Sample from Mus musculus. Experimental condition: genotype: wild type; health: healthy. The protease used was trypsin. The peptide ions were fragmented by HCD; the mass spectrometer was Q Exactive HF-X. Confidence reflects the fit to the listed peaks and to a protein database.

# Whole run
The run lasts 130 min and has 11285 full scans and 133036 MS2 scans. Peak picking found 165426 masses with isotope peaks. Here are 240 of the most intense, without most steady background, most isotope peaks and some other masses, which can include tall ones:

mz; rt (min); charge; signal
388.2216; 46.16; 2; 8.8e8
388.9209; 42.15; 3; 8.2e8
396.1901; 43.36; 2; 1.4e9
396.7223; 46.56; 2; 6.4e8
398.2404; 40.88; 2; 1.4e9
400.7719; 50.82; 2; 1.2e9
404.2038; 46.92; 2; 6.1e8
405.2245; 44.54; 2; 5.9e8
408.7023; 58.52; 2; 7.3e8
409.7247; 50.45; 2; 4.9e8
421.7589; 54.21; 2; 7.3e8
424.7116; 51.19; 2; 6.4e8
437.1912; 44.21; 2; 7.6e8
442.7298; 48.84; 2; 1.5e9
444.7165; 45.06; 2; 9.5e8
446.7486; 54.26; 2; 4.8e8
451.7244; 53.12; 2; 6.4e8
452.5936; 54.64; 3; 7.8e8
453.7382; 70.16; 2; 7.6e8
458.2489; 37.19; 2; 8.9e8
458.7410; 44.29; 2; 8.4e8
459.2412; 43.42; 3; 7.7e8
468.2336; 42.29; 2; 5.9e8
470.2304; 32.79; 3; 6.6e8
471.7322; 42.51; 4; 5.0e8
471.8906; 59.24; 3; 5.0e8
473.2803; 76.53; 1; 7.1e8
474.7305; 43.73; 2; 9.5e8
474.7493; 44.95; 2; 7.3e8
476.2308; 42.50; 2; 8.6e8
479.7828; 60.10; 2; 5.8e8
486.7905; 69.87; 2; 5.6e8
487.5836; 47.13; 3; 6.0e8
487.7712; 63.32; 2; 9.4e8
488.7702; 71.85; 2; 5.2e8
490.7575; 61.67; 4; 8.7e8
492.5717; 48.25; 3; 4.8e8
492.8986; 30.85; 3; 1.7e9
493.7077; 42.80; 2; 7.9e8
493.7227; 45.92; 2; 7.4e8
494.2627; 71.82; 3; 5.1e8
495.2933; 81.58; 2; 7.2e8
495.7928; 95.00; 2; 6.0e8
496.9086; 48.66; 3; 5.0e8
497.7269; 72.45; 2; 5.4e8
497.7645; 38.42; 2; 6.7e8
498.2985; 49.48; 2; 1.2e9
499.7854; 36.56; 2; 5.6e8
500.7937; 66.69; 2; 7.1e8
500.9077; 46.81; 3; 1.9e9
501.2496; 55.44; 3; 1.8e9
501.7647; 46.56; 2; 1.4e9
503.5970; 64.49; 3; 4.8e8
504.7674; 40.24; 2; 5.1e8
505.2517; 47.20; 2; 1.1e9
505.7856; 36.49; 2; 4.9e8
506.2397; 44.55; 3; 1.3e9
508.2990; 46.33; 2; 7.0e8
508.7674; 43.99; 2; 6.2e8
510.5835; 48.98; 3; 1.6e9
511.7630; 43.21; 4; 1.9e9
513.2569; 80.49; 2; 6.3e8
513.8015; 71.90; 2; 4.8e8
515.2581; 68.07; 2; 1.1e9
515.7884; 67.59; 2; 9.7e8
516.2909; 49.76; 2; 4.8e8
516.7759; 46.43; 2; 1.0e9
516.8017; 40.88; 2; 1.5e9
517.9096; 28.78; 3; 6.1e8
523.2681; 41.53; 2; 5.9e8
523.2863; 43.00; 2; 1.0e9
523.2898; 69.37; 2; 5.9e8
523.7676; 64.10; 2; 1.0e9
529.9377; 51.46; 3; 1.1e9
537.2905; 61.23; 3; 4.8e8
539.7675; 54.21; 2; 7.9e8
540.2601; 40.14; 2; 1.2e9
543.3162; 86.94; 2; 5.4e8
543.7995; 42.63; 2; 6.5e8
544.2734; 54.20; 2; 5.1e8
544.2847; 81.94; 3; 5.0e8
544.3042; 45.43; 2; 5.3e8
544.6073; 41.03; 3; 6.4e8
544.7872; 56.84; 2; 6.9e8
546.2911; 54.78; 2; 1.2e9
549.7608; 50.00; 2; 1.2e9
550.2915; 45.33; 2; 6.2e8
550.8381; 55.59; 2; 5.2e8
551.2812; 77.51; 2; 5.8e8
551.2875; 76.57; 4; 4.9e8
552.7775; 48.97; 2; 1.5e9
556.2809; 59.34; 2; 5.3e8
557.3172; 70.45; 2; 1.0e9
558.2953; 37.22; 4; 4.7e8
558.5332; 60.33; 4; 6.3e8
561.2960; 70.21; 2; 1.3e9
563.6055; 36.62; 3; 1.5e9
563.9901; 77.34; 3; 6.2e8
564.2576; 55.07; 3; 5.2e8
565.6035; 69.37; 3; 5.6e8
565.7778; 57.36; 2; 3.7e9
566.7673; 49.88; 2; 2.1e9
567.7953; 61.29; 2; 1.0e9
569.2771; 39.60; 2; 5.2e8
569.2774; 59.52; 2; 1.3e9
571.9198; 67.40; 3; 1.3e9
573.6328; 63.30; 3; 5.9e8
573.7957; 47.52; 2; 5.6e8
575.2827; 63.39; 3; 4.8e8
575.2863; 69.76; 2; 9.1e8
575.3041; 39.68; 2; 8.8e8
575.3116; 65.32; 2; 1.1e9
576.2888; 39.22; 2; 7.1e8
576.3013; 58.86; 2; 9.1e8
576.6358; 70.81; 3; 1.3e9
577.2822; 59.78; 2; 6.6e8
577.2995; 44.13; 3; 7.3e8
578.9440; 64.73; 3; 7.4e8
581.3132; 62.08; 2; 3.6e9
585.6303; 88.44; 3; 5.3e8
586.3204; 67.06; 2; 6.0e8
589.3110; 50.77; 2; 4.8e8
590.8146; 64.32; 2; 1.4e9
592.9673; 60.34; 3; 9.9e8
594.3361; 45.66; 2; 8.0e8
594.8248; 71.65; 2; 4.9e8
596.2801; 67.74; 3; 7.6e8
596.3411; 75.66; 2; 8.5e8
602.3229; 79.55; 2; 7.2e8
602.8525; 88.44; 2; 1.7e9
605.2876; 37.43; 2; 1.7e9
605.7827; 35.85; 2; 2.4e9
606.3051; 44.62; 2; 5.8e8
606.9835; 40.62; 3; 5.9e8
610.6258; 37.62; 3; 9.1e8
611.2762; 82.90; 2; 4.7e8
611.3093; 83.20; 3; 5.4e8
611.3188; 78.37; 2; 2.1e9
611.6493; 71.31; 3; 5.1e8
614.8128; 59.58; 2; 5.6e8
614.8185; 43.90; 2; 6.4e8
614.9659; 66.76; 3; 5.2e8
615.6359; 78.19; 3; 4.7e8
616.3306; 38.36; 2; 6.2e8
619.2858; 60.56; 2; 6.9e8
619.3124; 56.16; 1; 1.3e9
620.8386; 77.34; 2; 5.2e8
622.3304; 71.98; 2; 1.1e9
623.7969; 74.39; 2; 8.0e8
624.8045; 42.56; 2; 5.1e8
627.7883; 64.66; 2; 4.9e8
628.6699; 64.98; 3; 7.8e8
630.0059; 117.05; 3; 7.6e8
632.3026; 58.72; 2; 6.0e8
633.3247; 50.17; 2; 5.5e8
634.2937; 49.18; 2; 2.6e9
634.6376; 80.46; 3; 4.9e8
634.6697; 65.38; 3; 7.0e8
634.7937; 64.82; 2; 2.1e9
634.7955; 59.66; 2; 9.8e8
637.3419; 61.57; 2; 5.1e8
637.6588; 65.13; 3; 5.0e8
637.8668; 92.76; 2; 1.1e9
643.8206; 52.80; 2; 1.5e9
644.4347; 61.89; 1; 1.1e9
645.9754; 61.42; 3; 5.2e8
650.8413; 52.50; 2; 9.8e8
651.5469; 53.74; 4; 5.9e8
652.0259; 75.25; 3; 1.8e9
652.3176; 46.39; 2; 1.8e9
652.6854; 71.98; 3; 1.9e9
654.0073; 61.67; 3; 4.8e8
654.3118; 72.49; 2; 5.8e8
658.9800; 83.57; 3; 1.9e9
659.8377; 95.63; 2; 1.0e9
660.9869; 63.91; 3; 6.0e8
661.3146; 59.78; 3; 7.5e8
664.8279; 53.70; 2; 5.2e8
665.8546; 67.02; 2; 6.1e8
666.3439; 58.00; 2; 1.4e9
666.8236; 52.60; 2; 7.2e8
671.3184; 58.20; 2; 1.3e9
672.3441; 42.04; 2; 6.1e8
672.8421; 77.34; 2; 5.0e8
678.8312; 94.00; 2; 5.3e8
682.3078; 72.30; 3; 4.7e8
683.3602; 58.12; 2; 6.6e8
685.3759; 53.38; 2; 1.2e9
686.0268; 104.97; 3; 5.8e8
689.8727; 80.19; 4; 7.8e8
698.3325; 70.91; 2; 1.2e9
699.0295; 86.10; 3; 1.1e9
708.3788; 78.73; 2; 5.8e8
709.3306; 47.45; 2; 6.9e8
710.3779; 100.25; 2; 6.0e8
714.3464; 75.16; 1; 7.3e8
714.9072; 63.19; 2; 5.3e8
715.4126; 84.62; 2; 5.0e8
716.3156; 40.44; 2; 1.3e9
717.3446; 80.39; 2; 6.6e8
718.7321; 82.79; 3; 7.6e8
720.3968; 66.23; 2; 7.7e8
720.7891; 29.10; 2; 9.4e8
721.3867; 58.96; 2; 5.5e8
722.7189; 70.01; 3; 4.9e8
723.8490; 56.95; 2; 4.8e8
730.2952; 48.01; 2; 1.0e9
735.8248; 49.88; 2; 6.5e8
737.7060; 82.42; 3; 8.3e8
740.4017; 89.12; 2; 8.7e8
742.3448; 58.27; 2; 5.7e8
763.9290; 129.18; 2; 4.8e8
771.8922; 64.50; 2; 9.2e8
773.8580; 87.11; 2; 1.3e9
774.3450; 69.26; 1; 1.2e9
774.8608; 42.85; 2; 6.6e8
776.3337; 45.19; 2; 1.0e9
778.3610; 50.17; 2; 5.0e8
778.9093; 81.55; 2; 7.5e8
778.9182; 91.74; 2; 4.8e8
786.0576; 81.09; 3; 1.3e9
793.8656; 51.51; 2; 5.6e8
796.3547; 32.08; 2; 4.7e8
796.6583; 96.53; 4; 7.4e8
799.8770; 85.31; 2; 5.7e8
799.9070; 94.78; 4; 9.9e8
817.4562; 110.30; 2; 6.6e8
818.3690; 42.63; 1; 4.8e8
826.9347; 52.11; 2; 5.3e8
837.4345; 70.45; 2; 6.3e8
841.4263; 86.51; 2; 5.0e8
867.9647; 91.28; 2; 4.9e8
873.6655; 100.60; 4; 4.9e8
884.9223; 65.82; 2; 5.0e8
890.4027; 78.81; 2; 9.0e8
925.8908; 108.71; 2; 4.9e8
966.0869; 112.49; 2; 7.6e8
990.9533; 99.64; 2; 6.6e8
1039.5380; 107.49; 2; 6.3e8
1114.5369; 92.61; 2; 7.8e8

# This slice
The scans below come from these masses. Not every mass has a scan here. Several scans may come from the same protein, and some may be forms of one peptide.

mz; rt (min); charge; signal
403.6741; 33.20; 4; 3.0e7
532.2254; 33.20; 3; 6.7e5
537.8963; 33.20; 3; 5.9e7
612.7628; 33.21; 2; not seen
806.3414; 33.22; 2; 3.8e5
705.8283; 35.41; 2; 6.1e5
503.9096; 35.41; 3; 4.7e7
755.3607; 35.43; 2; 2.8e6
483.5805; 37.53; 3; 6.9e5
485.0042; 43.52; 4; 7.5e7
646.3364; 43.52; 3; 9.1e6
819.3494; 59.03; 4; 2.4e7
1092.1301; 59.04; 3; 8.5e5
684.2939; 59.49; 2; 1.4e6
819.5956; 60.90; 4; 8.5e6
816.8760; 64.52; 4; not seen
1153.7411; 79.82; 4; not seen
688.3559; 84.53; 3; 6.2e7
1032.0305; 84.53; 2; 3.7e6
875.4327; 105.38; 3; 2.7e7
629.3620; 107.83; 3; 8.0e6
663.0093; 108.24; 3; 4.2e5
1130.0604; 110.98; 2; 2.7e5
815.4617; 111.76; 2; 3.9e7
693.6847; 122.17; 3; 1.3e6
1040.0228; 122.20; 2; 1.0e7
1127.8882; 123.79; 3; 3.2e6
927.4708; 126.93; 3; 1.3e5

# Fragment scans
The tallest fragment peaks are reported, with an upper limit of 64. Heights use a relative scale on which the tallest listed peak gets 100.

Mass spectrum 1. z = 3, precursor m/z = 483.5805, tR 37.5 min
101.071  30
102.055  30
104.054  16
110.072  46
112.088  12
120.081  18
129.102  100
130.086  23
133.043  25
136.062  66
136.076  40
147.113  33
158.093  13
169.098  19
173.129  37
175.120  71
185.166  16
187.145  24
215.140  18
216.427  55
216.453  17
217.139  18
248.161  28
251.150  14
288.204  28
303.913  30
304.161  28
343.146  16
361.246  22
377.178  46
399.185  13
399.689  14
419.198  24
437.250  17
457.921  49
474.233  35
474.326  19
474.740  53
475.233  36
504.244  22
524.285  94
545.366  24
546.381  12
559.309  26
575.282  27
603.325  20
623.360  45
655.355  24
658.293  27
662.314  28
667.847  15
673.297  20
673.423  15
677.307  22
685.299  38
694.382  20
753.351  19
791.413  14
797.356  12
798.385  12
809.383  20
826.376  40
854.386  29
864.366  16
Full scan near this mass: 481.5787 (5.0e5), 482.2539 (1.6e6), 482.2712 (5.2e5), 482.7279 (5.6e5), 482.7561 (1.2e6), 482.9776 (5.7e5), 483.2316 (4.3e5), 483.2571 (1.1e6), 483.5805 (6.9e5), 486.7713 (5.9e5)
Ions assigned: 175.12 y1 +R | 437.25 y3 +YV | 524.29 y4 +S | 623.36 y5 +V | 603.33 y11^2 | 667.85 y12^2 +E | 658.29 b6 | 826.38 b8 +PA | 158.09 y1-17 | 798.39 a8 | 102.06 imm E | 112.09 imm R-17 | 136.08 imm Y
Peptide: NENRGSPAVSYVR
Chance of being right: 99%
Protein: Mucin-2 (Fcgbp, E9Q9C6)

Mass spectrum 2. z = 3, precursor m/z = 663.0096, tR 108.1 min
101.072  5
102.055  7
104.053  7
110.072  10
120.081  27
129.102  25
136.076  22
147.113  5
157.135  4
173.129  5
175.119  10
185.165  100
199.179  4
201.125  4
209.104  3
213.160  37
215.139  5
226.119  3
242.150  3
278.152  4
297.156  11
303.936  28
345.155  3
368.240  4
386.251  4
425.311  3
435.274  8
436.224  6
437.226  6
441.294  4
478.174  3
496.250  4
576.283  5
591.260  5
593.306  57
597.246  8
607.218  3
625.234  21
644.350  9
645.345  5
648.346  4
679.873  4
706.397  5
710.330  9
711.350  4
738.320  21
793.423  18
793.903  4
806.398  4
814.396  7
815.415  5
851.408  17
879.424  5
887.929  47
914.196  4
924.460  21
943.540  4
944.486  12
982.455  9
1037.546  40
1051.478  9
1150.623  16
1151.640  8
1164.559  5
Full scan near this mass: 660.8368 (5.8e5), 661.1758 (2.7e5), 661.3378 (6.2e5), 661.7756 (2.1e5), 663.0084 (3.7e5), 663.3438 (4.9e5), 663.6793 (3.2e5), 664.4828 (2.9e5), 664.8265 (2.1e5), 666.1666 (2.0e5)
Ions assigned: 175.12 y1 +R | 496.25 y4 +SSF | 593.31 y5 +P | 297.16 y5^2 | 706.40 y6 +I | 793.42 y7 +S | 924.46 y8 +M | 1037.55 y9 +L | 1150.62 y10 +I | 644.35 y11^2 +H | 679.87 y12^2 +A | 814.40 y15^2 +D(-h2o)GD | 887.93 y16^2 +F | 944.49 y17^2 +L | 213.16 b2 +VL | 576.28 y5-17 | 879.42 y16-17^2 | 185.17 a2 | 173.13 internal SI-28 | 201.13 internal SI | 209.10 internal AH | 435.27 internal AHIL | 104.05 imm M | 110.07 imm H | 120.08 imm F
Peptide: VLFD(-h2o)GDAHILMSIPSSFR
Chance of being right: 45%
Runners-up: VLFDGD(-h2o)AHILMSIPSSFR [45%]
The fragments leave the site open.
Protein: Mucin-2 (Fcgbp, E9Q9C6)

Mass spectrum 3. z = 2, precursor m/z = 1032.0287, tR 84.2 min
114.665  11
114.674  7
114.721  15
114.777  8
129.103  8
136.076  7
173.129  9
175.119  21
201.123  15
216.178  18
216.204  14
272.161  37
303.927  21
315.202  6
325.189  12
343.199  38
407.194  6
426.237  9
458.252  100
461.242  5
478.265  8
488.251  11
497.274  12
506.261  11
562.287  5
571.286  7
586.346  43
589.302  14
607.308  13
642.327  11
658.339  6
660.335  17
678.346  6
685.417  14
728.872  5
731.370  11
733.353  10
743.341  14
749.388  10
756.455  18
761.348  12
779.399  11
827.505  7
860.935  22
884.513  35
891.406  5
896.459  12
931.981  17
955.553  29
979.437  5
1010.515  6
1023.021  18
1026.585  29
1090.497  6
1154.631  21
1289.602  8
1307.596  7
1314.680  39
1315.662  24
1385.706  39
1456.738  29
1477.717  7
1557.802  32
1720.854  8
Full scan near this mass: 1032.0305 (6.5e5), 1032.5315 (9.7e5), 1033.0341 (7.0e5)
Ions assigned: 175.12 y1 +R | 458.25 y3 +PW | 586.35 y4 +K | 685.42 y5 +V | 756.46 y6 +A | 884.51 y8 +GA | 955.55 y9 +A | 1026.59 y10 +A | 1154.63 y11 +Q | 1314.68 y12 +C(cam) | 1385.71 y13 +A | 1456.74 y14 +A | 728.87 y14^2 | 1557.80 y15 +T | 779.40 y15^2 | 1720.85 y16 +Y | 860.94 y16^2 | 896.46 y17^2 +A | 931.98 y18^2 +A | 201.12 b2 +SL | 272.16 b3 +A | 343.20 b4 +A | 506.26 b5 +Y | 607.31 b6 +T | 678.35 b7 +A | 749.39 b8 +A | 1307.60 b14 | 1477.72 b16 +AV | 325.19 b4-18 | 488.25 b5-18 | 589.30 b6-18 | 660.34 b7-18 | 731.37 b8-18 | 891.41 b9-18 | 1090.50 b11-18 | 1289.60 b14-18 | 173.13 a2 | 315.20 a4 | 478.27 a5 | 1023.02 parent-18^2 | 407.19 internal AAYT | 136.08 imm Y
Peptide: SLAAYTAAC(cam)QAAGAAVKPWR
Chance of being right: 99%
Protein: Mucin-2 (Fcgbp, E9Q9C6)

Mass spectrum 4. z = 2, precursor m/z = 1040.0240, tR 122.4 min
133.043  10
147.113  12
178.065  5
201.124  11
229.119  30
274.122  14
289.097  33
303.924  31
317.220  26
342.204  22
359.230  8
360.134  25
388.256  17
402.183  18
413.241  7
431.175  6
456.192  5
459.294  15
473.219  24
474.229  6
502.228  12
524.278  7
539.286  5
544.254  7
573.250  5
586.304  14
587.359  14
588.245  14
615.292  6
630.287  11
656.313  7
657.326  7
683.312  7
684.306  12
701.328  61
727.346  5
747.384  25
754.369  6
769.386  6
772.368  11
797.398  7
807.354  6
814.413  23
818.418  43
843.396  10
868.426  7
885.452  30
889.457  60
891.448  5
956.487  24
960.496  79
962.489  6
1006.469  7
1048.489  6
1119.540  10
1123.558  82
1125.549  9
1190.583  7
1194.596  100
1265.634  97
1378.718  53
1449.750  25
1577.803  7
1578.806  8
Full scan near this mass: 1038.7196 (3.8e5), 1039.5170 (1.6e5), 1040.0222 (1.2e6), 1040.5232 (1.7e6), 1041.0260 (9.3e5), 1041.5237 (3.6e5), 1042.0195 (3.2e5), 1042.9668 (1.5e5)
Ions assigned: 147.11 y1 +K | 317.22 y3 +GI | 388.26 y4 +A | 459.29 y5 +A | 747.38 y7 +C(cam)Q | 818.42 y8 +A | 889.46 y9 +A | 960.50 y10 +A | 1123.56 y11 +Y | 1194.60 y12 +A | 1265.63 y13 +A | 1378.72 y14 +L | 1449.75 y15 +A | 1577.80 y16 +Q | 229.12 b2 +DI | 342.20 b3 +L | 630.29 b5 +C(cam)Q | 701.33 b6 +A | 814.41 b7 +L | 885.45 b8 +A | 956.49 b9 +A | 1190.58 b11 +YA | 683.31 b6-18 | 684.31 b6-17 | 868.43 b8-17 | 201.12 a2 | 274.12 internal LC(cam) | 289.10 internal C(cam)Q | 360.13 internal C(cam)QA | 402.18 internal LC(cam)Q | 431.18 internal AAC(cam)Q | 473.22 internal LC(cam)QA | 133.04 imm C(cam) | 1578.81 y16 M+1
Peptide: DILC(cam)QALAAYAAAC(cam)QAAGIK
Chance of being right: 99%
Protein: Mucin-2 (Fcgbp, E9Q9C6)

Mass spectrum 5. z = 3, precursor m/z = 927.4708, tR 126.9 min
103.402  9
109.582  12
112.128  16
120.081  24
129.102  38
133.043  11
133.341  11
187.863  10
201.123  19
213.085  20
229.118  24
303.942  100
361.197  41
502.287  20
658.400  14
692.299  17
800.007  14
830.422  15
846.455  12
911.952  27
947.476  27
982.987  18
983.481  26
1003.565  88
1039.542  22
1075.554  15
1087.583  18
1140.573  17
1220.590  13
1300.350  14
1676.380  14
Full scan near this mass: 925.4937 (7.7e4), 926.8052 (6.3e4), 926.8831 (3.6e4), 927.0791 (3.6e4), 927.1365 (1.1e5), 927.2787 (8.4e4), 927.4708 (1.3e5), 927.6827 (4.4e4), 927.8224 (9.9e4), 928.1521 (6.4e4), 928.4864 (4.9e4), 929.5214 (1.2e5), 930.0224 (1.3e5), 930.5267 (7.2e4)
Ions assigned: 361.20 y2 +WR | 846.46 y6 | 1087.58 y9 +AGI | 830.42 y15^2 | 911.95 y16^2 +Y | 947.48 y17^2 +A | 982.99 y18^2 +A | 1039.54 y19^2 +L | 229.12 b2 +DI | 201.12 a2 | 133.04 imm C(cam) | 983.48 y18^2 M+1
Peptide: DILC(cam)QALAAYAAAC(cam)QAAGIKIEDWR at M+2
Chance of being right: 90%
Protein: Mucin-2 (Fcgbp, E9Q9C6)

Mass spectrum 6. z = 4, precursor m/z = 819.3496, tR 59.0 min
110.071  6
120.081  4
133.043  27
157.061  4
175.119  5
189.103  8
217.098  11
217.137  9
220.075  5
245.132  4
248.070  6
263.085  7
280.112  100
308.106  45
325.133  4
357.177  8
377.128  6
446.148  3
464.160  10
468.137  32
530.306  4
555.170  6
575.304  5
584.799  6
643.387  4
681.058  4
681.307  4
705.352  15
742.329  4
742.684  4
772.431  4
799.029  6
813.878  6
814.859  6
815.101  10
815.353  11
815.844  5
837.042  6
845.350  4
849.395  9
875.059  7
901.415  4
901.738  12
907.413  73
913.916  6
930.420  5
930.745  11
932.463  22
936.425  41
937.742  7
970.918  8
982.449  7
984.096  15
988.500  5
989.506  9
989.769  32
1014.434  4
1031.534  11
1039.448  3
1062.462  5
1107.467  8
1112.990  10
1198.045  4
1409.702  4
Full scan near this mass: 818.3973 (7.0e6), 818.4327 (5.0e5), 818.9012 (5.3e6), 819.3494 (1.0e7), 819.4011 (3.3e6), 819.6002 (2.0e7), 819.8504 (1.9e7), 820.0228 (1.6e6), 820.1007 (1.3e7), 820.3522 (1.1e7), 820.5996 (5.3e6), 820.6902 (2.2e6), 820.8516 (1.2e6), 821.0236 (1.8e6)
Ions assigned: 175.12 y1 +R | 530.31 y5 | 643.39 y6 +I | 772.43 y7 +E | 932.46 y8 +C(cam) | 1031.53 y9 +V | 584.80 y10^2 +H | 1409.70 y13 +PSG | 705.35 y13^2 | 813.88 y15^2 +GC(cam) | 849.40 y16^2 +A | 913.92 y17^2 +E | 982.45 y18^2 +H | 1062.46 y19^2 +C(cam) | 1112.99 y20^2 +T | 742.33 y20^3 | 1198.05 y22^2 +GL | 799.03 y22^3 | 837.04 y23^3 +N | 875.06 y24^3 +N | 907.41 y25^3 +P | 936.43 y26^3 +S | 989.77 y27^3 +C(cam) | 308.11 b2 +C(cam)F | 468.14 b3 +C(cam) | 555.17 b4 +S | 133.04 a1 | 280.11 a2 | 815.10 parent-17^4 | 220.08 internal C(cam)S-28 | 248.07 internal C(cam)S | 110.07 imm H | 120.08 imm F | 815.35 parent-17^4 M+1
Peptide: C(cam)FC(cam)SPNNGLTC(cam)HEAGC(cam)PSGHVC(cam)EIQAGVR
Chance of being right: 99%
Protein: Mucin-2 (Fcgbp, E9Q9C6)

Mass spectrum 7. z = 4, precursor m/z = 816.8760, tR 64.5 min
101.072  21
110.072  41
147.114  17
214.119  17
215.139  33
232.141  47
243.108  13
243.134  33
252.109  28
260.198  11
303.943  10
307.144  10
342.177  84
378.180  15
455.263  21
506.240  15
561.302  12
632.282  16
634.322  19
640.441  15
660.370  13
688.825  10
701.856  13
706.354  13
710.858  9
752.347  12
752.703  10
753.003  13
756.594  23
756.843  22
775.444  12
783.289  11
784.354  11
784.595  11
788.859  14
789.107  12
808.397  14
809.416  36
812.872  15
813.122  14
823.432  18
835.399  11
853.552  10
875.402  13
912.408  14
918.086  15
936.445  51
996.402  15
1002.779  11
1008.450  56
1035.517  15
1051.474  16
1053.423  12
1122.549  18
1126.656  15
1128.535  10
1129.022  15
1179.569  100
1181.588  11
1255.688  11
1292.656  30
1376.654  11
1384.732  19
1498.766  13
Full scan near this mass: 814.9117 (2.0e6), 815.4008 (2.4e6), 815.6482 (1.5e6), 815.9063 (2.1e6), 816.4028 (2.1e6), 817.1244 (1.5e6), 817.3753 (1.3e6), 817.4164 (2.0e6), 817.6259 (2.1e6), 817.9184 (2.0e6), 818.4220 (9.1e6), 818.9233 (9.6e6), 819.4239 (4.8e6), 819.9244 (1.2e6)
Ions assigned: 232.14 y2 +GR | 561.30 y5 +TLD | 660.37 y6 +V | 823.43 y7 +Y | 1128.54 y21^2 | 875.40 y24^3 +AC(cam)H | 918.09 y25^3 +Q | 243.13 b2 +IE | 215.14 a2 | 101.07 imm Q | 110.07 imm H
Peptide: IENGVQAC(cam)HPTGC(cam)GHC(cam)LAN(deam)GGLHYVTLDGR
Chance of being right: 45%
Runners-up: IEN(deam)GVQAC(cam)HPTGC(cam)GHC(cam)LANGGLHYVTLDGR [20%]; something else [35%]
The fragments leave the site open.
Protein: Mucin-2 (Fcgbp, E9Q9C6), if the peptide is right

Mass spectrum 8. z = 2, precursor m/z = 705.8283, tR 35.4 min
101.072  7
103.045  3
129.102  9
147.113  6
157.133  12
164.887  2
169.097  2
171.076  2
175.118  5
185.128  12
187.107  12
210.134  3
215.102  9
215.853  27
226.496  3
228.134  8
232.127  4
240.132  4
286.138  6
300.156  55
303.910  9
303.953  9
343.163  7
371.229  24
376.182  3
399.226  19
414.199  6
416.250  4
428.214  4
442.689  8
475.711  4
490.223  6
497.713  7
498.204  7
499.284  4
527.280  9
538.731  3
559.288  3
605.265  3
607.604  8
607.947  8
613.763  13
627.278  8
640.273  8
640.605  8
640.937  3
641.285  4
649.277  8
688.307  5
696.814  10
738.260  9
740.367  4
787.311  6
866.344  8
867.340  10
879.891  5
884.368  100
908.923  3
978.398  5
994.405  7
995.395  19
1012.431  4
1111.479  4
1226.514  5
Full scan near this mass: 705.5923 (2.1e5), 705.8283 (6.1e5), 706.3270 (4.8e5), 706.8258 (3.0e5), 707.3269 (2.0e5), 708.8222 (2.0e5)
Ions assigned: 147.11 y1 +K | 376.18 y3 +ND | 490.22 y4 +N | 627.28 y5 +H | 787.31 y6 +C(cam) | 884.37 y7 +P | 442.69 y7^2 | 1012.43 y8 +Q | 1111.48 y9 +V | 1226.51 y10 +D | 613.76 y10^2 | 649.28 y11^2 +A | 185.13 b2 +LA | 300.16 b3 +D | 399.23 b4 +V | 527.28 b5 +Q | 129.10 y1-18 | 866.34 y7-18 | 867.34 y7-17 | 994.41 y8-18 | 995.40 y8-17 | 497.71 y8-18^2 | 498.20 y8-17^2 | 640.27 y11-18^2 | 157.13 a2 | 371.23 a4 | 499.28 a5 | 696.81 parent-18^2 | 187.11 internal DV-28 | 215.10 internal DV | 228.13 internal VQ | 286.14 internal ADV | 343.16 internal DVQ | 414.20 internal ADVQ | 738.26 internal PC(cam)HNND | 101.07 imm Q
Peptide: LADVQPC(cam)HNNDK
Chance of being right: 99%
Protein: Mucin-2 (Fcgbp, E9Q9C6)

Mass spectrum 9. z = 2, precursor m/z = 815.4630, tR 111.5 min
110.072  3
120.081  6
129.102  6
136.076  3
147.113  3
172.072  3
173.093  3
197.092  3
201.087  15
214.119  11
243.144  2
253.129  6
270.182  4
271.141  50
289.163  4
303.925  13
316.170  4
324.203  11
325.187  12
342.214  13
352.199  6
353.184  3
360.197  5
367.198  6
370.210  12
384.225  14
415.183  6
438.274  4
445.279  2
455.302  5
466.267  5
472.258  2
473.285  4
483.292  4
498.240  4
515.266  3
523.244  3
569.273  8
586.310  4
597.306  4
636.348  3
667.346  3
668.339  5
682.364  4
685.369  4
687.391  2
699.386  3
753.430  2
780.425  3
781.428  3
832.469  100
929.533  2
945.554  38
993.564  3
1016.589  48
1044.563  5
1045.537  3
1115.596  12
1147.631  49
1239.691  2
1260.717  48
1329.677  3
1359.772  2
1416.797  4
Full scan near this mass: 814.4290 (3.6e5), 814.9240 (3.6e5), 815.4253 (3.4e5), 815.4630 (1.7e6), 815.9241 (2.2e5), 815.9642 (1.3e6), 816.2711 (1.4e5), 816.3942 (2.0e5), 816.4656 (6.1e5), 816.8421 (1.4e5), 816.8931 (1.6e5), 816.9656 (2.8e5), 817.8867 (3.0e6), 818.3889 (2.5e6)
Ions assigned: 289.16 y3 +GGR | 360.20 y4 +A | 473.29 y5 +L | 636.35 y6 +Y | 832.47 y8 +PV | 945.55 y9 +L | 1016.59 y10 +A | 1147.63 y11 +M | 1260.72 y12 +L | 1359.77 y13 +V | 1416.80 y14 +G | 214.12 b2 +VN | 271.14 b3 +G | 370.21 b4 +V | 483.29 b5 +L | 685.37 b7 +MA | 197.09 b2-17 | 253.13 b3-18 | 352.20 b4-18 | 353.18 b4-17 | 466.27 b5-17 | 597.31 b6-17 | 668.34 b7-17 | 781.43 b8-17 | 243.14 a3 | 342.21 a4 | 172.07 internal NG | 270.18 internal GVL | 316.17 internal LMA | 384.23 internal NGVL | 136.08 imm Y
Peptide: VNGVLMALPVYLAGGR
Chance of being right: 98%
Protein: Mucin-2 (Fcgbp, E9Q9C6)

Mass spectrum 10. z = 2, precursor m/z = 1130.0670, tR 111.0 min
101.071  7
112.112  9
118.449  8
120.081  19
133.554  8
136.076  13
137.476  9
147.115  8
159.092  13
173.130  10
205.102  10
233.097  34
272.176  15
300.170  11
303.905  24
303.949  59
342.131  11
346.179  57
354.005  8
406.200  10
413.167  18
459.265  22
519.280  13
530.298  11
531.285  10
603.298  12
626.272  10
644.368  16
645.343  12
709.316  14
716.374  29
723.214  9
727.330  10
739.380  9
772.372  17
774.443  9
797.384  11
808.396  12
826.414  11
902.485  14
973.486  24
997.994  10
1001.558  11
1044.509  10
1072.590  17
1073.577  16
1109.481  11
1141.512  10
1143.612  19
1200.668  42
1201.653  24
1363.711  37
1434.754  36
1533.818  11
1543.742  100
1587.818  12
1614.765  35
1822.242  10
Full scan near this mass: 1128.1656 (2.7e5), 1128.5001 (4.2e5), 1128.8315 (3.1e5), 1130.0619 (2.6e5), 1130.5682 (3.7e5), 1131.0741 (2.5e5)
Ions assigned: 531.29 y4 | 644.37 y5 +L | 1073.58 y9 | 1543.74 y13 | 772.37 y13^2 | 1614.77 y14 +A | 233.10 b2 +TM | 346.18 b3 +I | 459.27 b4 +L | 645.34 b5 +W | 716.37 b6 +A | 205.10 a2 | 342.13 internal PDE | 413.17 internal APDE | 101.07 imm Q | 159.09 imm W
Peptide: TMILWAPDEESGVWLEQVR
Chance of being right: 90%
Protein: Elongator complex protein 2 (Elp2, Q91WG4)

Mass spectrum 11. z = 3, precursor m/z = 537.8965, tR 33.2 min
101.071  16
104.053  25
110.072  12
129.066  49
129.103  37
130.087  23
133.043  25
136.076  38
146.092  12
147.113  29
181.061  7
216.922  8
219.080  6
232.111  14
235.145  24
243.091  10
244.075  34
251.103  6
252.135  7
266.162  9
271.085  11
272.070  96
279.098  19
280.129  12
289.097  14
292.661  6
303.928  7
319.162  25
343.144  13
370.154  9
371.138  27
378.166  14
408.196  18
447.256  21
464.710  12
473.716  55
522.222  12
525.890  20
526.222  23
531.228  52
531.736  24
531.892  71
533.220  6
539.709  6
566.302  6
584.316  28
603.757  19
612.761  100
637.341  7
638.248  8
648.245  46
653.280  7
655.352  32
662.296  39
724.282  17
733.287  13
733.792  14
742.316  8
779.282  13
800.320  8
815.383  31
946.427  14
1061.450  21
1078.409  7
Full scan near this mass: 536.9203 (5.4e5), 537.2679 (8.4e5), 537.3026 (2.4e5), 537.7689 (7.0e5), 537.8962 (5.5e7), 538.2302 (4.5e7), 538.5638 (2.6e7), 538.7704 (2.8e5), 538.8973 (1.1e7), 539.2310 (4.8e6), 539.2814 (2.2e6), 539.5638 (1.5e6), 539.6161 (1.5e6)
Ions assigned: 147.11 y1 +K | 319.16 y3 +GD | 447.26 y4 +K | 584.32 y5 +H | 292.66 y5^2 | 655.35 y6 +A | 815.38 y7 +C(cam) | 408.20 y7^2 | 946.43 y8 +M | 473.72 y8^2 | 1061.45 y9 +D | 531.23 y9^2 | 612.76 y10^2 +Y | 662.30 y11^2 +V | 742.32 y12^2 +C(cam) | 289.10 b2 +QC(cam) | 733.29 b12^2 | 129.10 y1-18 | 130.09 y1-17 | 566.30 y5-18 | 637.34 y6-18 | 464.71 y8-18^2 | 522.22 y9-18^2 | 603.76 y10-18^2 | 733.79 y12-17^2 | 271.09 b2-18 | 272.07 b2-17 | 370.15 b3-18 | 371.14 b3-17 | 533.22 b4-18 | 648.25 b5-18 | 779.28 b6-18 | 724.28 b12-18^2 | 101.07 a1 | 531.89 parent-18^3 | 251.10 internal YD-28 | 266.16 internal HK | 279.10 internal YD | 378.17 internal VYD | 104.05 imm M | 110.07 imm H | 133.04 imm C(cam) | 136.08 imm Y
Peptide: QC(cam)VYDMC(cam)AHKGDK
Chance of being right: 99%
Protein: Mucin-2 (Fcgbp, E9Q9C6)

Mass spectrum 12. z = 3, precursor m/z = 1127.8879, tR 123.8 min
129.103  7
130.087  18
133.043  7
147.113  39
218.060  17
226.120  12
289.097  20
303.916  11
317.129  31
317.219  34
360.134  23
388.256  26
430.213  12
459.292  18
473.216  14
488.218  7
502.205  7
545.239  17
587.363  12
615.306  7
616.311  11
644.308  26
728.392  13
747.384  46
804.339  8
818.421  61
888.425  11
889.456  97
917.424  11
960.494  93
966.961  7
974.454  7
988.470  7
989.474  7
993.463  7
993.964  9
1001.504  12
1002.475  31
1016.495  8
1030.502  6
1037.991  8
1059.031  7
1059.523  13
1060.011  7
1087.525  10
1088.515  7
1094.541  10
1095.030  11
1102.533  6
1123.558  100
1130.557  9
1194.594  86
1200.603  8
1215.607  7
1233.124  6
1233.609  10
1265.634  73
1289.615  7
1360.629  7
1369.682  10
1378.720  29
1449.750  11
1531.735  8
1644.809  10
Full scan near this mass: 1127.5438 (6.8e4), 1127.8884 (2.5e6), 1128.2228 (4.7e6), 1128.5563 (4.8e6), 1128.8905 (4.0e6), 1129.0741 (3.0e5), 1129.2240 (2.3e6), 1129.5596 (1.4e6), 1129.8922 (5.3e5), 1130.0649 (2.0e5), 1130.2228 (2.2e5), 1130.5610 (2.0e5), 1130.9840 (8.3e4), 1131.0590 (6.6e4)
Against scan 4, the neutral mass is about 1302.61 Da heavier. Recurring here: that scan's y8, y9, y10, y11, y12, y13, y14 and y15. Moved by the same mass: scan 4's b2 to 1531.74 (b15 here), b3 to 1644.81 (b16 here).
Ions assigned: 147.11 y1 +K | 317.22 y3 +GI | 388.26 y4 +A | 459.29 y5 +A | 747.38 y7 +C(cam)Q | 818.42 y8 +A | 889.46 y9 +A | 960.49 y10 +A | 1123.56 y11 +Y | 1194.59 y12 +A | 1265.63 y13 +A | 1378.72 y14 +L | 1449.75 y15 +A | 1233.12 y25^2 | 1369.68 y27^2 +C(cam)L | 218.06 b2 +GC(cam) | 317.13 b3 +V | 430.21 b4 +L | 545.24 b5 +D | 644.31 b6 +V | 804.34 b7 +C(cam) | 917.42 b8 +L | 974.45 b9 +G | 1531.74 b15 | 1644.81 b16 +L | 966.96 b18^2 +C(cam)Q | 1002.48 b19^2 +A | 1094.54 b21^2 +LA | 129.10 y1-18 | 130.09 y1-17 | 993.46 b19-18^2 | 993.96 b19-17^2 | 616.31 a6 | 289.10 internal C(cam)Q | 360.13 internal C(cam)QA | 473.22 internal LC(cam)QA | 488.22 internal C(cam)VLD | 133.04 imm C(cam)
Peptide: GC(cam)VLDVC(cam)LGGGSKDILC(cam)QALAAYAAAC(cam)QAAGIK
Chance of being right: 99%
Protein: Mucin-2 (Fcgbp, E9Q9C6)

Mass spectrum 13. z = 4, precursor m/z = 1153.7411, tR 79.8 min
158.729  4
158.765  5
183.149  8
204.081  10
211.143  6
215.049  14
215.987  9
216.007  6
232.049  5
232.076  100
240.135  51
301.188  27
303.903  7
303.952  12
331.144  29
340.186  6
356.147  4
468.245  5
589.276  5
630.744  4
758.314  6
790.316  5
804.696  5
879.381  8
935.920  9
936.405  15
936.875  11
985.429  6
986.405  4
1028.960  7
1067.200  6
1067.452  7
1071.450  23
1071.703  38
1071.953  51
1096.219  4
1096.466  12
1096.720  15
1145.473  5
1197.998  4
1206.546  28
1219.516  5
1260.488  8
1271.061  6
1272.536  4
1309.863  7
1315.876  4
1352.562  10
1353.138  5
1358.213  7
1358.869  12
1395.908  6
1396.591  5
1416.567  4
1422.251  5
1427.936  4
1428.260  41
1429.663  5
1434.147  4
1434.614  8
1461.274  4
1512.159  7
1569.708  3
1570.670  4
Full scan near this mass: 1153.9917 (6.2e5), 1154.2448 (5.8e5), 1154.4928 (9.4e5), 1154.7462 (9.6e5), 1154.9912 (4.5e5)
Ions assigned: 301.19 y3 +PGK | 589.28 y5 +C(cam)Q | 985.43 y8 +HC(cam)V | 758.31 y12^2 | 879.38 y14^2 +IE | 935.92 y15^2 +L | 1028.96 y17^2 +SV | 1206.55 y20^2 +PEE | 804.70 y20^3 | 1271.06 y21^2 +E | 1434.15 y23^2 +YY | 1512.16 y25^2 +GV | 1427.94 y35^3 | 232.08 b2 +AC(cam) | 331.14 b3 +V | 1096.47 y9-17 | 204.08 a2 | 340.19 internal PIE | 356.15 internal EPE | 468.25 internal PIEQ
Peptide: AC(cam)VPIEQC(cam)GC(cam)YHNGVYYEPEESVLIENC(cam)QQHC(cam)VC(cam)QPGK
Chance of being right: 90%
Protein: Mucin-2 (Fcgbp, E9Q9C6)

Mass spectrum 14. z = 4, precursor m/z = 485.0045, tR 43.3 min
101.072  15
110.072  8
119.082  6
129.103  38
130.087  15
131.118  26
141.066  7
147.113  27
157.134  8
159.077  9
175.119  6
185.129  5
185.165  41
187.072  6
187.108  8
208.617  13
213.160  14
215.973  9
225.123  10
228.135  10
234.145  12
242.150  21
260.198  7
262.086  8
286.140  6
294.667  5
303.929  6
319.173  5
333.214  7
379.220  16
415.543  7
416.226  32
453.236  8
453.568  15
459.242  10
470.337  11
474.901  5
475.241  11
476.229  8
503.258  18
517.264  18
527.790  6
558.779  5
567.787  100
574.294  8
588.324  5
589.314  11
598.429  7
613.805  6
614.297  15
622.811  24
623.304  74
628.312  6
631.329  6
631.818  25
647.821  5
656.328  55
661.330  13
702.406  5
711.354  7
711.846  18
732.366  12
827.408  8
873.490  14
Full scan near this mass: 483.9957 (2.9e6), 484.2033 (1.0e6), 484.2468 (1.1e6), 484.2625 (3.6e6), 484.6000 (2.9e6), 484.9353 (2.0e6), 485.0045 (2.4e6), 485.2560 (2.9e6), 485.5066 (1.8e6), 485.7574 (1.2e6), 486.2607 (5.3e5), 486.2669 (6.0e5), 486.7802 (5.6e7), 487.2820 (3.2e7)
Ions assigned: 147.11 y1 +K | 234.15 y2 +S | 333.21 y3 +V | 527.79 y9^2 | 656.33 y11^2 +PC(cam) | 827.41 y14^2 +DVQ | 213.16 b2 +VL | 129.10 y1-18 | 130.09 y1-17 | 647.82 y11-17^2 | 711.35 y12-18^2 | 711.85 y12-17^2 | 185.17 a2 | 286.14 internal ADV | 101.07 imm Q | 110.07 imm H
Peptide: VLADVQPC(cam)HNNDKIVSK
Chance of being right: 90%
Protein: Mucin-2 (Fcgbp, E9Q9C6)
Likely also present: QVQHILASASPSGR (3+, m/z 484.27): 175.12 y1 | 228.14 b2 | 319.17 y3 | 416.23 y4 | 503.26 y5 | 574.29 y6 | 661.33 y7 | 732.37 y8

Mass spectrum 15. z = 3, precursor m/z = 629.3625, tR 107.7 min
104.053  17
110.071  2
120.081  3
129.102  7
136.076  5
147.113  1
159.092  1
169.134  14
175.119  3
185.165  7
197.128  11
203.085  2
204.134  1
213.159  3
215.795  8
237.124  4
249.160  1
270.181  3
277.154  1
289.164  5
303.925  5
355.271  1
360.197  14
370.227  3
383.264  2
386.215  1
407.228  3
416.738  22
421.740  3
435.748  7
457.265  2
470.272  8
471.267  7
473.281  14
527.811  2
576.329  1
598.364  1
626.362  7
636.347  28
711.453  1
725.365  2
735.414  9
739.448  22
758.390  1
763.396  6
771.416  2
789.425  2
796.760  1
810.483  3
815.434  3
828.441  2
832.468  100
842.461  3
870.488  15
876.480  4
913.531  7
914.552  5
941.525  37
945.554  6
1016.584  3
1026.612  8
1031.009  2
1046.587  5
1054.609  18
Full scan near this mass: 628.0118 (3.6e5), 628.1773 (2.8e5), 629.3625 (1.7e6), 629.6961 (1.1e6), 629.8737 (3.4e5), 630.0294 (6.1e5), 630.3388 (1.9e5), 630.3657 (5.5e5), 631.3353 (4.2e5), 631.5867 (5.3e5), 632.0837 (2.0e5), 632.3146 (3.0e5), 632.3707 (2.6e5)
Relative to scan 9, this peptide measures about 256.15 Da heavier. Shared peaks include that scan's y3, y4, y5, y6, y8, y9 and y10. Shifted by that mass: that scan's b2 to 470.27 (b4 here), b4 to 626.36 (b6 here), b5 to 739.45 (b7 here), b7 to 941.53 (b9 here).
Ions assigned: 175.12 y1 +R | 289.16 y3 +GG | 360.20 y4 +A | 473.28 y5 +L | 636.35 y6 +Y | 735.41 y7 +V | 832.47 y8 +P | 416.74 y8^2 | 945.55 y9 +L | 1016.58 y10 +A | 470.27 b4 | 626.36 b6 +GV | 739.45 b7 +L | 370.23 b7^2 | 870.49 b8 +M | 435.75 b8^2 | 941.53 b9 +A | 471.27 b9^2 | 1054.61 b10 +L | 527.81 b10^2 | 576.33 b11^2 +P | 120.08 b2-17^2 | 598.36 a6 | 711.45 a7 | 913.53 a9 | 1026.61 a10 | 169.13 internal PV-28 | 185.17 internal VL-28 | 197.13 internal PV | 203.09 internal MA | 213.16 internal VL | 249.16 internal YL-28 | 270.18 internal GVL | 277.15 internal YL | 104.05 imm M | 136.08 imm Y
Peptide: VRVN(deam)GVLMALPVYLAGGR
Chance of being right: 90%
Protein: Mucin-2 (Fcgbp, E9Q9C6)

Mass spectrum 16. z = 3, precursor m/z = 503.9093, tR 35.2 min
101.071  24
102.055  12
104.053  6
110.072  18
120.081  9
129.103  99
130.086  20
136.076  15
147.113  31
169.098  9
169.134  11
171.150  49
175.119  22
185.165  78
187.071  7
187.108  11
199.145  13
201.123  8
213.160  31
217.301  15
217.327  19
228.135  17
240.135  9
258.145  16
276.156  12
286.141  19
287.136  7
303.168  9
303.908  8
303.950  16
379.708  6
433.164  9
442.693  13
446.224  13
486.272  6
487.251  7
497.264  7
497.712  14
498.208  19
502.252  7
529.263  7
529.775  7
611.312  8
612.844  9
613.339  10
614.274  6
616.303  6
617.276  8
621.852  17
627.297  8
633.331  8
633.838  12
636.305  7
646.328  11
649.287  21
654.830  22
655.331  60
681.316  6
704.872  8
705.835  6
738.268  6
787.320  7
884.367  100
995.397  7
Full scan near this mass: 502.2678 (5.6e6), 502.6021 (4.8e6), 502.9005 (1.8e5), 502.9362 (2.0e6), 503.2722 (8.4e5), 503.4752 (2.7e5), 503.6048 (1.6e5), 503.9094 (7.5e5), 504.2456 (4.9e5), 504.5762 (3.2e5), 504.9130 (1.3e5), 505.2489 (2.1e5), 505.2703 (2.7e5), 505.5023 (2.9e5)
Compared with scan 8, the neutral mass is about 99.06 Da heavier. Recurring here: that scan's y1, y6, y7, y7^2 and y11^2.
Ions assigned: 147.11 y1 +K | 627.30 y5 | 787.32 y6 +C(cam) | 884.37 y7 +P | 442.69 y7^2 | 649.29 y11^2 | 705.84 y12^2 +L | 213.16 b2 +VL | 129.10 y1-18 | 130.09 y1-17 | 995.40 y8-17 | 497.71 y8-18^2 | 498.21 y8-17^2 | 185.17 a2 | 286.14 internal ADV | 738.27 internal PC(cam)HNND | 101.07 imm Q | 110.07 imm H
Peptide: VLADVQPC(cam)HNNDK
Chance of being right: 99%
Protein: Mucin-2 (Fcgbp, E9Q9C6)

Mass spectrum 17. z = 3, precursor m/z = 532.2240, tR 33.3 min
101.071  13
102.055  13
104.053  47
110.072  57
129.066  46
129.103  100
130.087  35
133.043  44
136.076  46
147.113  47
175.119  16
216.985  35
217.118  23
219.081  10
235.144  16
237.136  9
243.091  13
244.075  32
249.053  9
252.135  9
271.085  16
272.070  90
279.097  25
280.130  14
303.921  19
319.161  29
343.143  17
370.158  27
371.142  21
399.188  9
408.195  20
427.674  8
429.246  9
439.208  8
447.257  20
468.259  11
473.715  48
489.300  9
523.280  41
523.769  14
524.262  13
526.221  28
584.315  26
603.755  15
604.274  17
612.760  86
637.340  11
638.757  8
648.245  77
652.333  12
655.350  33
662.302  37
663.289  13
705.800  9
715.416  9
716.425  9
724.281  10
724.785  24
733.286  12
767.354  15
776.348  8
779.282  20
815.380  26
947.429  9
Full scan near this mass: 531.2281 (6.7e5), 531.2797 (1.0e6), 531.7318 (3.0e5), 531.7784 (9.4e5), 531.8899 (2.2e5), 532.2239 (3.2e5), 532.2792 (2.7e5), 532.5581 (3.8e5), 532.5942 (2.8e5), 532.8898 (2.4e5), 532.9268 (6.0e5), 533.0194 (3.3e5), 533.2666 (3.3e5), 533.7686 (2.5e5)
Against scan 11, the neutral mass is about 17.02 Da lighter. The peaks in common include scan 11's y4, y5, y6, y7, y7^2, y8^2, y10^2 and y11^2. Moved by the same mass, divided by the ion's charge: that scan's b12^2 to 724.79.
Ions assigned: 147.11 y1 +K | 319.16 y3 +GD | 447.26 y4 +K | 584.32 y5 +H | 655.35 y6 +A | 815.38 y7 +C(cam) | 408.20 y7^2 | 473.72 y8^2 +M | 612.76 y10^2 +YD | 662.30 y11^2 +V | 272.07 b2 +(pyro)-QC(cam) | 371.14 b3 +V | 638.76 b10^2 | 724.79 b12^2 +GD | 129.10 y1-18 | 130.09 y1-17 | 429.25 y4-18 | 637.34 y6-18 | 399.19 y7-18^2 | 603.76 y10-18^2 | 244.08 a2 | 343.14 a3 | 526.22 parent-18^3 | 279.10 internal YD | 101.07 imm Q | 104.05 imm M | 110.07 imm H | 133.04 imm C(cam) | 136.08 imm Y
Peptide: (pyro)-QC(cam)VYDMC(cam)AHKGDK
Chance of being right: 90%
Protein: Mucin-2 (Fcgbp, E9Q9C6)

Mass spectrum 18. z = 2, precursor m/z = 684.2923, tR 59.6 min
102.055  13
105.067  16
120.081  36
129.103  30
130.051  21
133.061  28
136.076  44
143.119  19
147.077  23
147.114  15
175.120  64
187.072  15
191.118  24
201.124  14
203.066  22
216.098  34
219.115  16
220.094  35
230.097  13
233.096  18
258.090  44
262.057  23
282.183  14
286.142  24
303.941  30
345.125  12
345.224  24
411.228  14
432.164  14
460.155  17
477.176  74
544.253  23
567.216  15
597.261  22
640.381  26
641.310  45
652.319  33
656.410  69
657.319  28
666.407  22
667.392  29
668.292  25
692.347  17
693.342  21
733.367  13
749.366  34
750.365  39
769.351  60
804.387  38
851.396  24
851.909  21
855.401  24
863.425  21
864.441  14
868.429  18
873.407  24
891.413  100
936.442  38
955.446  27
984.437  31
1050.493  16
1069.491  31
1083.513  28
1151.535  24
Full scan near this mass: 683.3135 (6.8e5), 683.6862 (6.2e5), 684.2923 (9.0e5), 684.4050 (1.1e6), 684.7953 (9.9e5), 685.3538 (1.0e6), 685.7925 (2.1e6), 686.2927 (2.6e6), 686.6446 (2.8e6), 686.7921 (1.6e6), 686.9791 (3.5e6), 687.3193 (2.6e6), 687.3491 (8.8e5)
Ions assigned: 133.06 y1 +N | 220.09 y2 +S | 477.18 y4 +PC(cam) | 657.32 b5 | 804.39 b6 +F | 891.41 b7 +S | 203.07 y2-17 | 460.16 y4-17 | 873.41 b7-18 | 345.13 internal SPC(cam) | 120.08 imm F
Peptide: WRAQDFSPC(cam)SN
Chance of being right: 99%
Protein: Mucin-2 (Fcgbp, E9Q9C6)

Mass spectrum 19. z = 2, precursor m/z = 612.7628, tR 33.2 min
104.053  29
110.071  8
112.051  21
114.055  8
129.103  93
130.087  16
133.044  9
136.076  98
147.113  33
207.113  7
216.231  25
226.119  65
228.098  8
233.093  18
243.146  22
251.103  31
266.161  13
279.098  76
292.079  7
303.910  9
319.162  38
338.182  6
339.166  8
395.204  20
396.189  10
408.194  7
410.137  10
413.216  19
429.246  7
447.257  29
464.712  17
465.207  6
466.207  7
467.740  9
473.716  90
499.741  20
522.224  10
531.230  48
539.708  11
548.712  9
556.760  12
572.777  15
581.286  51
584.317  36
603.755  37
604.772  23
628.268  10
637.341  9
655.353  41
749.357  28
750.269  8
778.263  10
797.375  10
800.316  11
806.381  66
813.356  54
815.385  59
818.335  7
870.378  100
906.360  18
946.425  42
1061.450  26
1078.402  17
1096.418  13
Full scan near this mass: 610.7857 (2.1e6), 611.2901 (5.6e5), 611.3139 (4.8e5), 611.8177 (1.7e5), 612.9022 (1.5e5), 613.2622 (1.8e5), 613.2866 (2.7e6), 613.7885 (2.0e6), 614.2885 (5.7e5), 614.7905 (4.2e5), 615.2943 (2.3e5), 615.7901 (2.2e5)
Against scan 11, the neutral mass is about 387.16 Da lighter. Shared peaks include that scan's y5, y6, y7, y7^2, y8, y8^2, y9 and y9^2. Moved by the same mass, divided by the ion's charge: scan 11's b12^2 to 539.71 (b9^2 here).
Ions assigned: 147.11 y1 +K | 319.16 y3 +GD | 447.26 y4 +K | 584.32 y5 +H | 655.35 y6 +A | 815.39 y7 +C(cam) | 408.19 y7^2 | 946.43 y8 +M | 473.72 y8^2 | 1061.45 y9 +D | 531.23 y9^2 | 279.10 b2 +YD | 410.14 b3 +M | 778.26 b6 +C(cam)AH | 906.36 b7 +K | 1078.40 b9 +GD | 539.71 b9^2 | 129.10 y1-18 | 130.09 y1-17 | 429.25 y4-18 | 637.34 y6-18 | 797.38 y7-18 | 464.71 y8-18^2 | 465.21 y8-17^2 | 522.22 y9-18^2 | 251.10 a2 | 750.27 a6 | 603.76 parent-18^2 | 266.16 internal HK | 292.08 internal MC(cam) | 104.05 imm M | 110.07 imm H | 133.04 imm C(cam) | 136.08 imm Y
Peptide: YDMC(cam)AHKGDK
Chance of being right: 99%
Protein: Mucin-2 (Fcgbp, E9Q9C6)

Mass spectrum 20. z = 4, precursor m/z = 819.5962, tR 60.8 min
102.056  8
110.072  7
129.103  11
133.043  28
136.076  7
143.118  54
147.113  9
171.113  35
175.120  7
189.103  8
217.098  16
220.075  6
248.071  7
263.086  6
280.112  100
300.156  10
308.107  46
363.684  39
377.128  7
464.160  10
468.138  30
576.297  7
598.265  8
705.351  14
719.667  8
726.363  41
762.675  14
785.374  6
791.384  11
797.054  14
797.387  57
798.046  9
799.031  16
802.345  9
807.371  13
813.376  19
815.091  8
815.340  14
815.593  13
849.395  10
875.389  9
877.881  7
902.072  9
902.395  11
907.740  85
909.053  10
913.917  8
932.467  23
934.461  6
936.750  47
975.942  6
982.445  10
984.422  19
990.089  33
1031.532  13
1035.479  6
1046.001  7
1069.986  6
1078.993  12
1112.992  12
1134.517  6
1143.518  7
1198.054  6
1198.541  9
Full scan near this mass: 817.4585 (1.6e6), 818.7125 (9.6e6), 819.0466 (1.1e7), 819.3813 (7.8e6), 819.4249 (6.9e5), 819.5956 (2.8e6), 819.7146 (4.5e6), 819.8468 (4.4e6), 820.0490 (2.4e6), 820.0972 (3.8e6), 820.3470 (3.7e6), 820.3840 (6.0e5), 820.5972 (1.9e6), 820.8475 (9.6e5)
Compared with scan 6, the neutral mass is about 0.99 Da heavier. Shared peaks include scan 6's y9, y13^2, y16^2, y17^2, y18^2, y20^2, y22^2 and y22^3. Shifted by that mass, divided by the ion's charge: that scan's y24^3 to 875.39, y25^3 to 907.74, y26^3 to 936.75, y27^3 to 990.09.
Ions assigned: 175.12 y1 +R | 932.47 y8 | 1031.53 y9 +V | 705.35 y13^2 | 785.37 y14^2 +C(cam) | 849.40 y16^2 +AG | 913.92 y17^2 +E | 982.45 y18^2 +H | 1112.99 y20^2 +TC(cam) | 1198.05 y22^2 +GL | 799.03 y22^3 | 875.39 y24^3 +NN(deam) | 907.74 y25^3 +P | 936.75 y26^3 +S | 990.09 y27^3 +C(cam) | 308.11 b2 +C(cam)F | 468.14 b3 +C(cam) | 133.04 a1 | 280.11 a2 | 815.09 parent-18^4 | 815.34 parent-17^4 | 143.12 internal GL-28 | 171.11 internal GL | 220.08 internal C(cam)S-28 | 248.07 internal C(cam)S | 102.06 imm E | 110.07 imm H | 815.59 parent-17^4 M+1
Peptide: C(cam)FC(cam)SPNN(deam)GLTC(cam)HEAGC(cam)PSGHVC(cam)EIQAGVR
Chance of being right: 75%
Runners-up: C(cam)FC(cam)SPN(deam)NGLTC(cam)HEAGC(cam)PSGHVC(cam)EIQAGVR [15%]; C(cam)FC(cam)SPNNGLTC(cam)HEAGC(cam)PSGHVC(cam)EIQAGVR at M+1 [5%]
Protein: Mucin-2 (Fcgbp, E9Q9C6)

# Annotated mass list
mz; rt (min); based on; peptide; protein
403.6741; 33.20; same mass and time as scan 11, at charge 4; QC(cam)VYDMC(cam)AHKGDK; Fcgbp
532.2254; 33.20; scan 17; (pyro)-QC(cam)VYDMC(cam)AHKGDK; Fcgbp
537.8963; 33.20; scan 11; QC(cam)VYDMC(cam)AHKGDK; Fcgbp
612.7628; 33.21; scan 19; YDMC(cam)AHKGDK; Fcgbp
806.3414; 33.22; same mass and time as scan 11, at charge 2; QC(cam)VYDMC(cam)AHKGDK; Fcgbp
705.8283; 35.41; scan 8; LADVQPC(cam)HNNDK; Fcgbp
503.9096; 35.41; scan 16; VLADVQPC(cam)HNNDK; Fcgbp
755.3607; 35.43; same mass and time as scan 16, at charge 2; VLADVQPC(cam)HNNDK; Fcgbp
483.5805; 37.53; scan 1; NENRGSPAVSYVR; Fcgbp
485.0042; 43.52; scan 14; VLADVQPC(cam)HNNDKIVSK; Fcgbp
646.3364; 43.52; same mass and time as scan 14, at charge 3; VLADVQPC(cam)HNNDKIVSK; Fcgbp
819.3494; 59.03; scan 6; C(cam)FC(cam)SPNNGLTC(cam)HEAGC(cam)PSGHVC(cam)EIQAGVR; Fcgbp
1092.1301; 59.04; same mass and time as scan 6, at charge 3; C(cam)FC(cam)SPNNGLTC(cam)HEAGC(cam)PSGHVC(cam)EIQAGVR; Fcgbp
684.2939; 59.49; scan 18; WRAQDFSPC(cam)SN; Fcgbp
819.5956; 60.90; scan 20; C(cam)FC(cam)SPNN(deam)GLTC(cam)HEAGC(cam)PSGHVC(cam)EIQAGVR (modification uncertain); Fcgbp
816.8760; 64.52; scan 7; IENGVQAC(cam)HPTGC(cam)GHC(cam)LAN(deam)GGLHYVTLDGR (only a guess); Fcgbp, if the peptide is right
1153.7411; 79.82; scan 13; AC(cam)VPIEQC(cam)GC(cam)YHNGVYYEPEESVLIENC(cam)QQHC(cam)VC(cam)QPGK; Fcgbp
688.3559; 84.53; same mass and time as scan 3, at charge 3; SLAAYTAAC(cam)QAAGAAVKPWR; Fcgbp
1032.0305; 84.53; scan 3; SLAAYTAAC(cam)QAAGAAVKPWR; Fcgbp
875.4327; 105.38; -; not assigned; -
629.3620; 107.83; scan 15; VRVN(deam)GVLMALPVYLAGGR; Fcgbp
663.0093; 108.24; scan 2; VLFD(-h2o)GDAHILMSIPSSFR (site uncertain); Fcgbp
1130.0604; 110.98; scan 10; TMILWAPDEESGVWLEQVR; Elp2
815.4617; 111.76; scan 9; VNGVLMALPVYLAGGR; Fcgbp
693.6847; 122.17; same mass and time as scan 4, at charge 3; DILC(cam)QALAAYAAAC(cam)QAAGIK; Fcgbp
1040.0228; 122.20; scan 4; DILC(cam)QALAAYAAAC(cam)QAAGIK; Fcgbp
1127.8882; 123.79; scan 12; GC(cam)VLDVC(cam)LGGGSKDILC(cam)QALAAYAAAC(cam)QAAGIK; Fcgbp
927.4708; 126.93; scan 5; DILC(cam)QALAAYAAAC(cam)QAAGIKIEDWR at M+2; Fcgbp

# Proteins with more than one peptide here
- Scans 1, 2, 3, 4, 5, 6, 8, 9, 11, 12, 13, 14, 15, 16, 17, 18, 19 and 20: 16 peptides of Mucin-2 (Fcgbp, E9Q9C6). These scans cover residues 1158-1195, 1301-1313, 1334-1351, 1484-1521, 2140-2157, 2253-2265, 2271-2290, 2376-2404, 2455-2471 and 2573-2583 of its 2583 residues. Scan 7 may belong here too.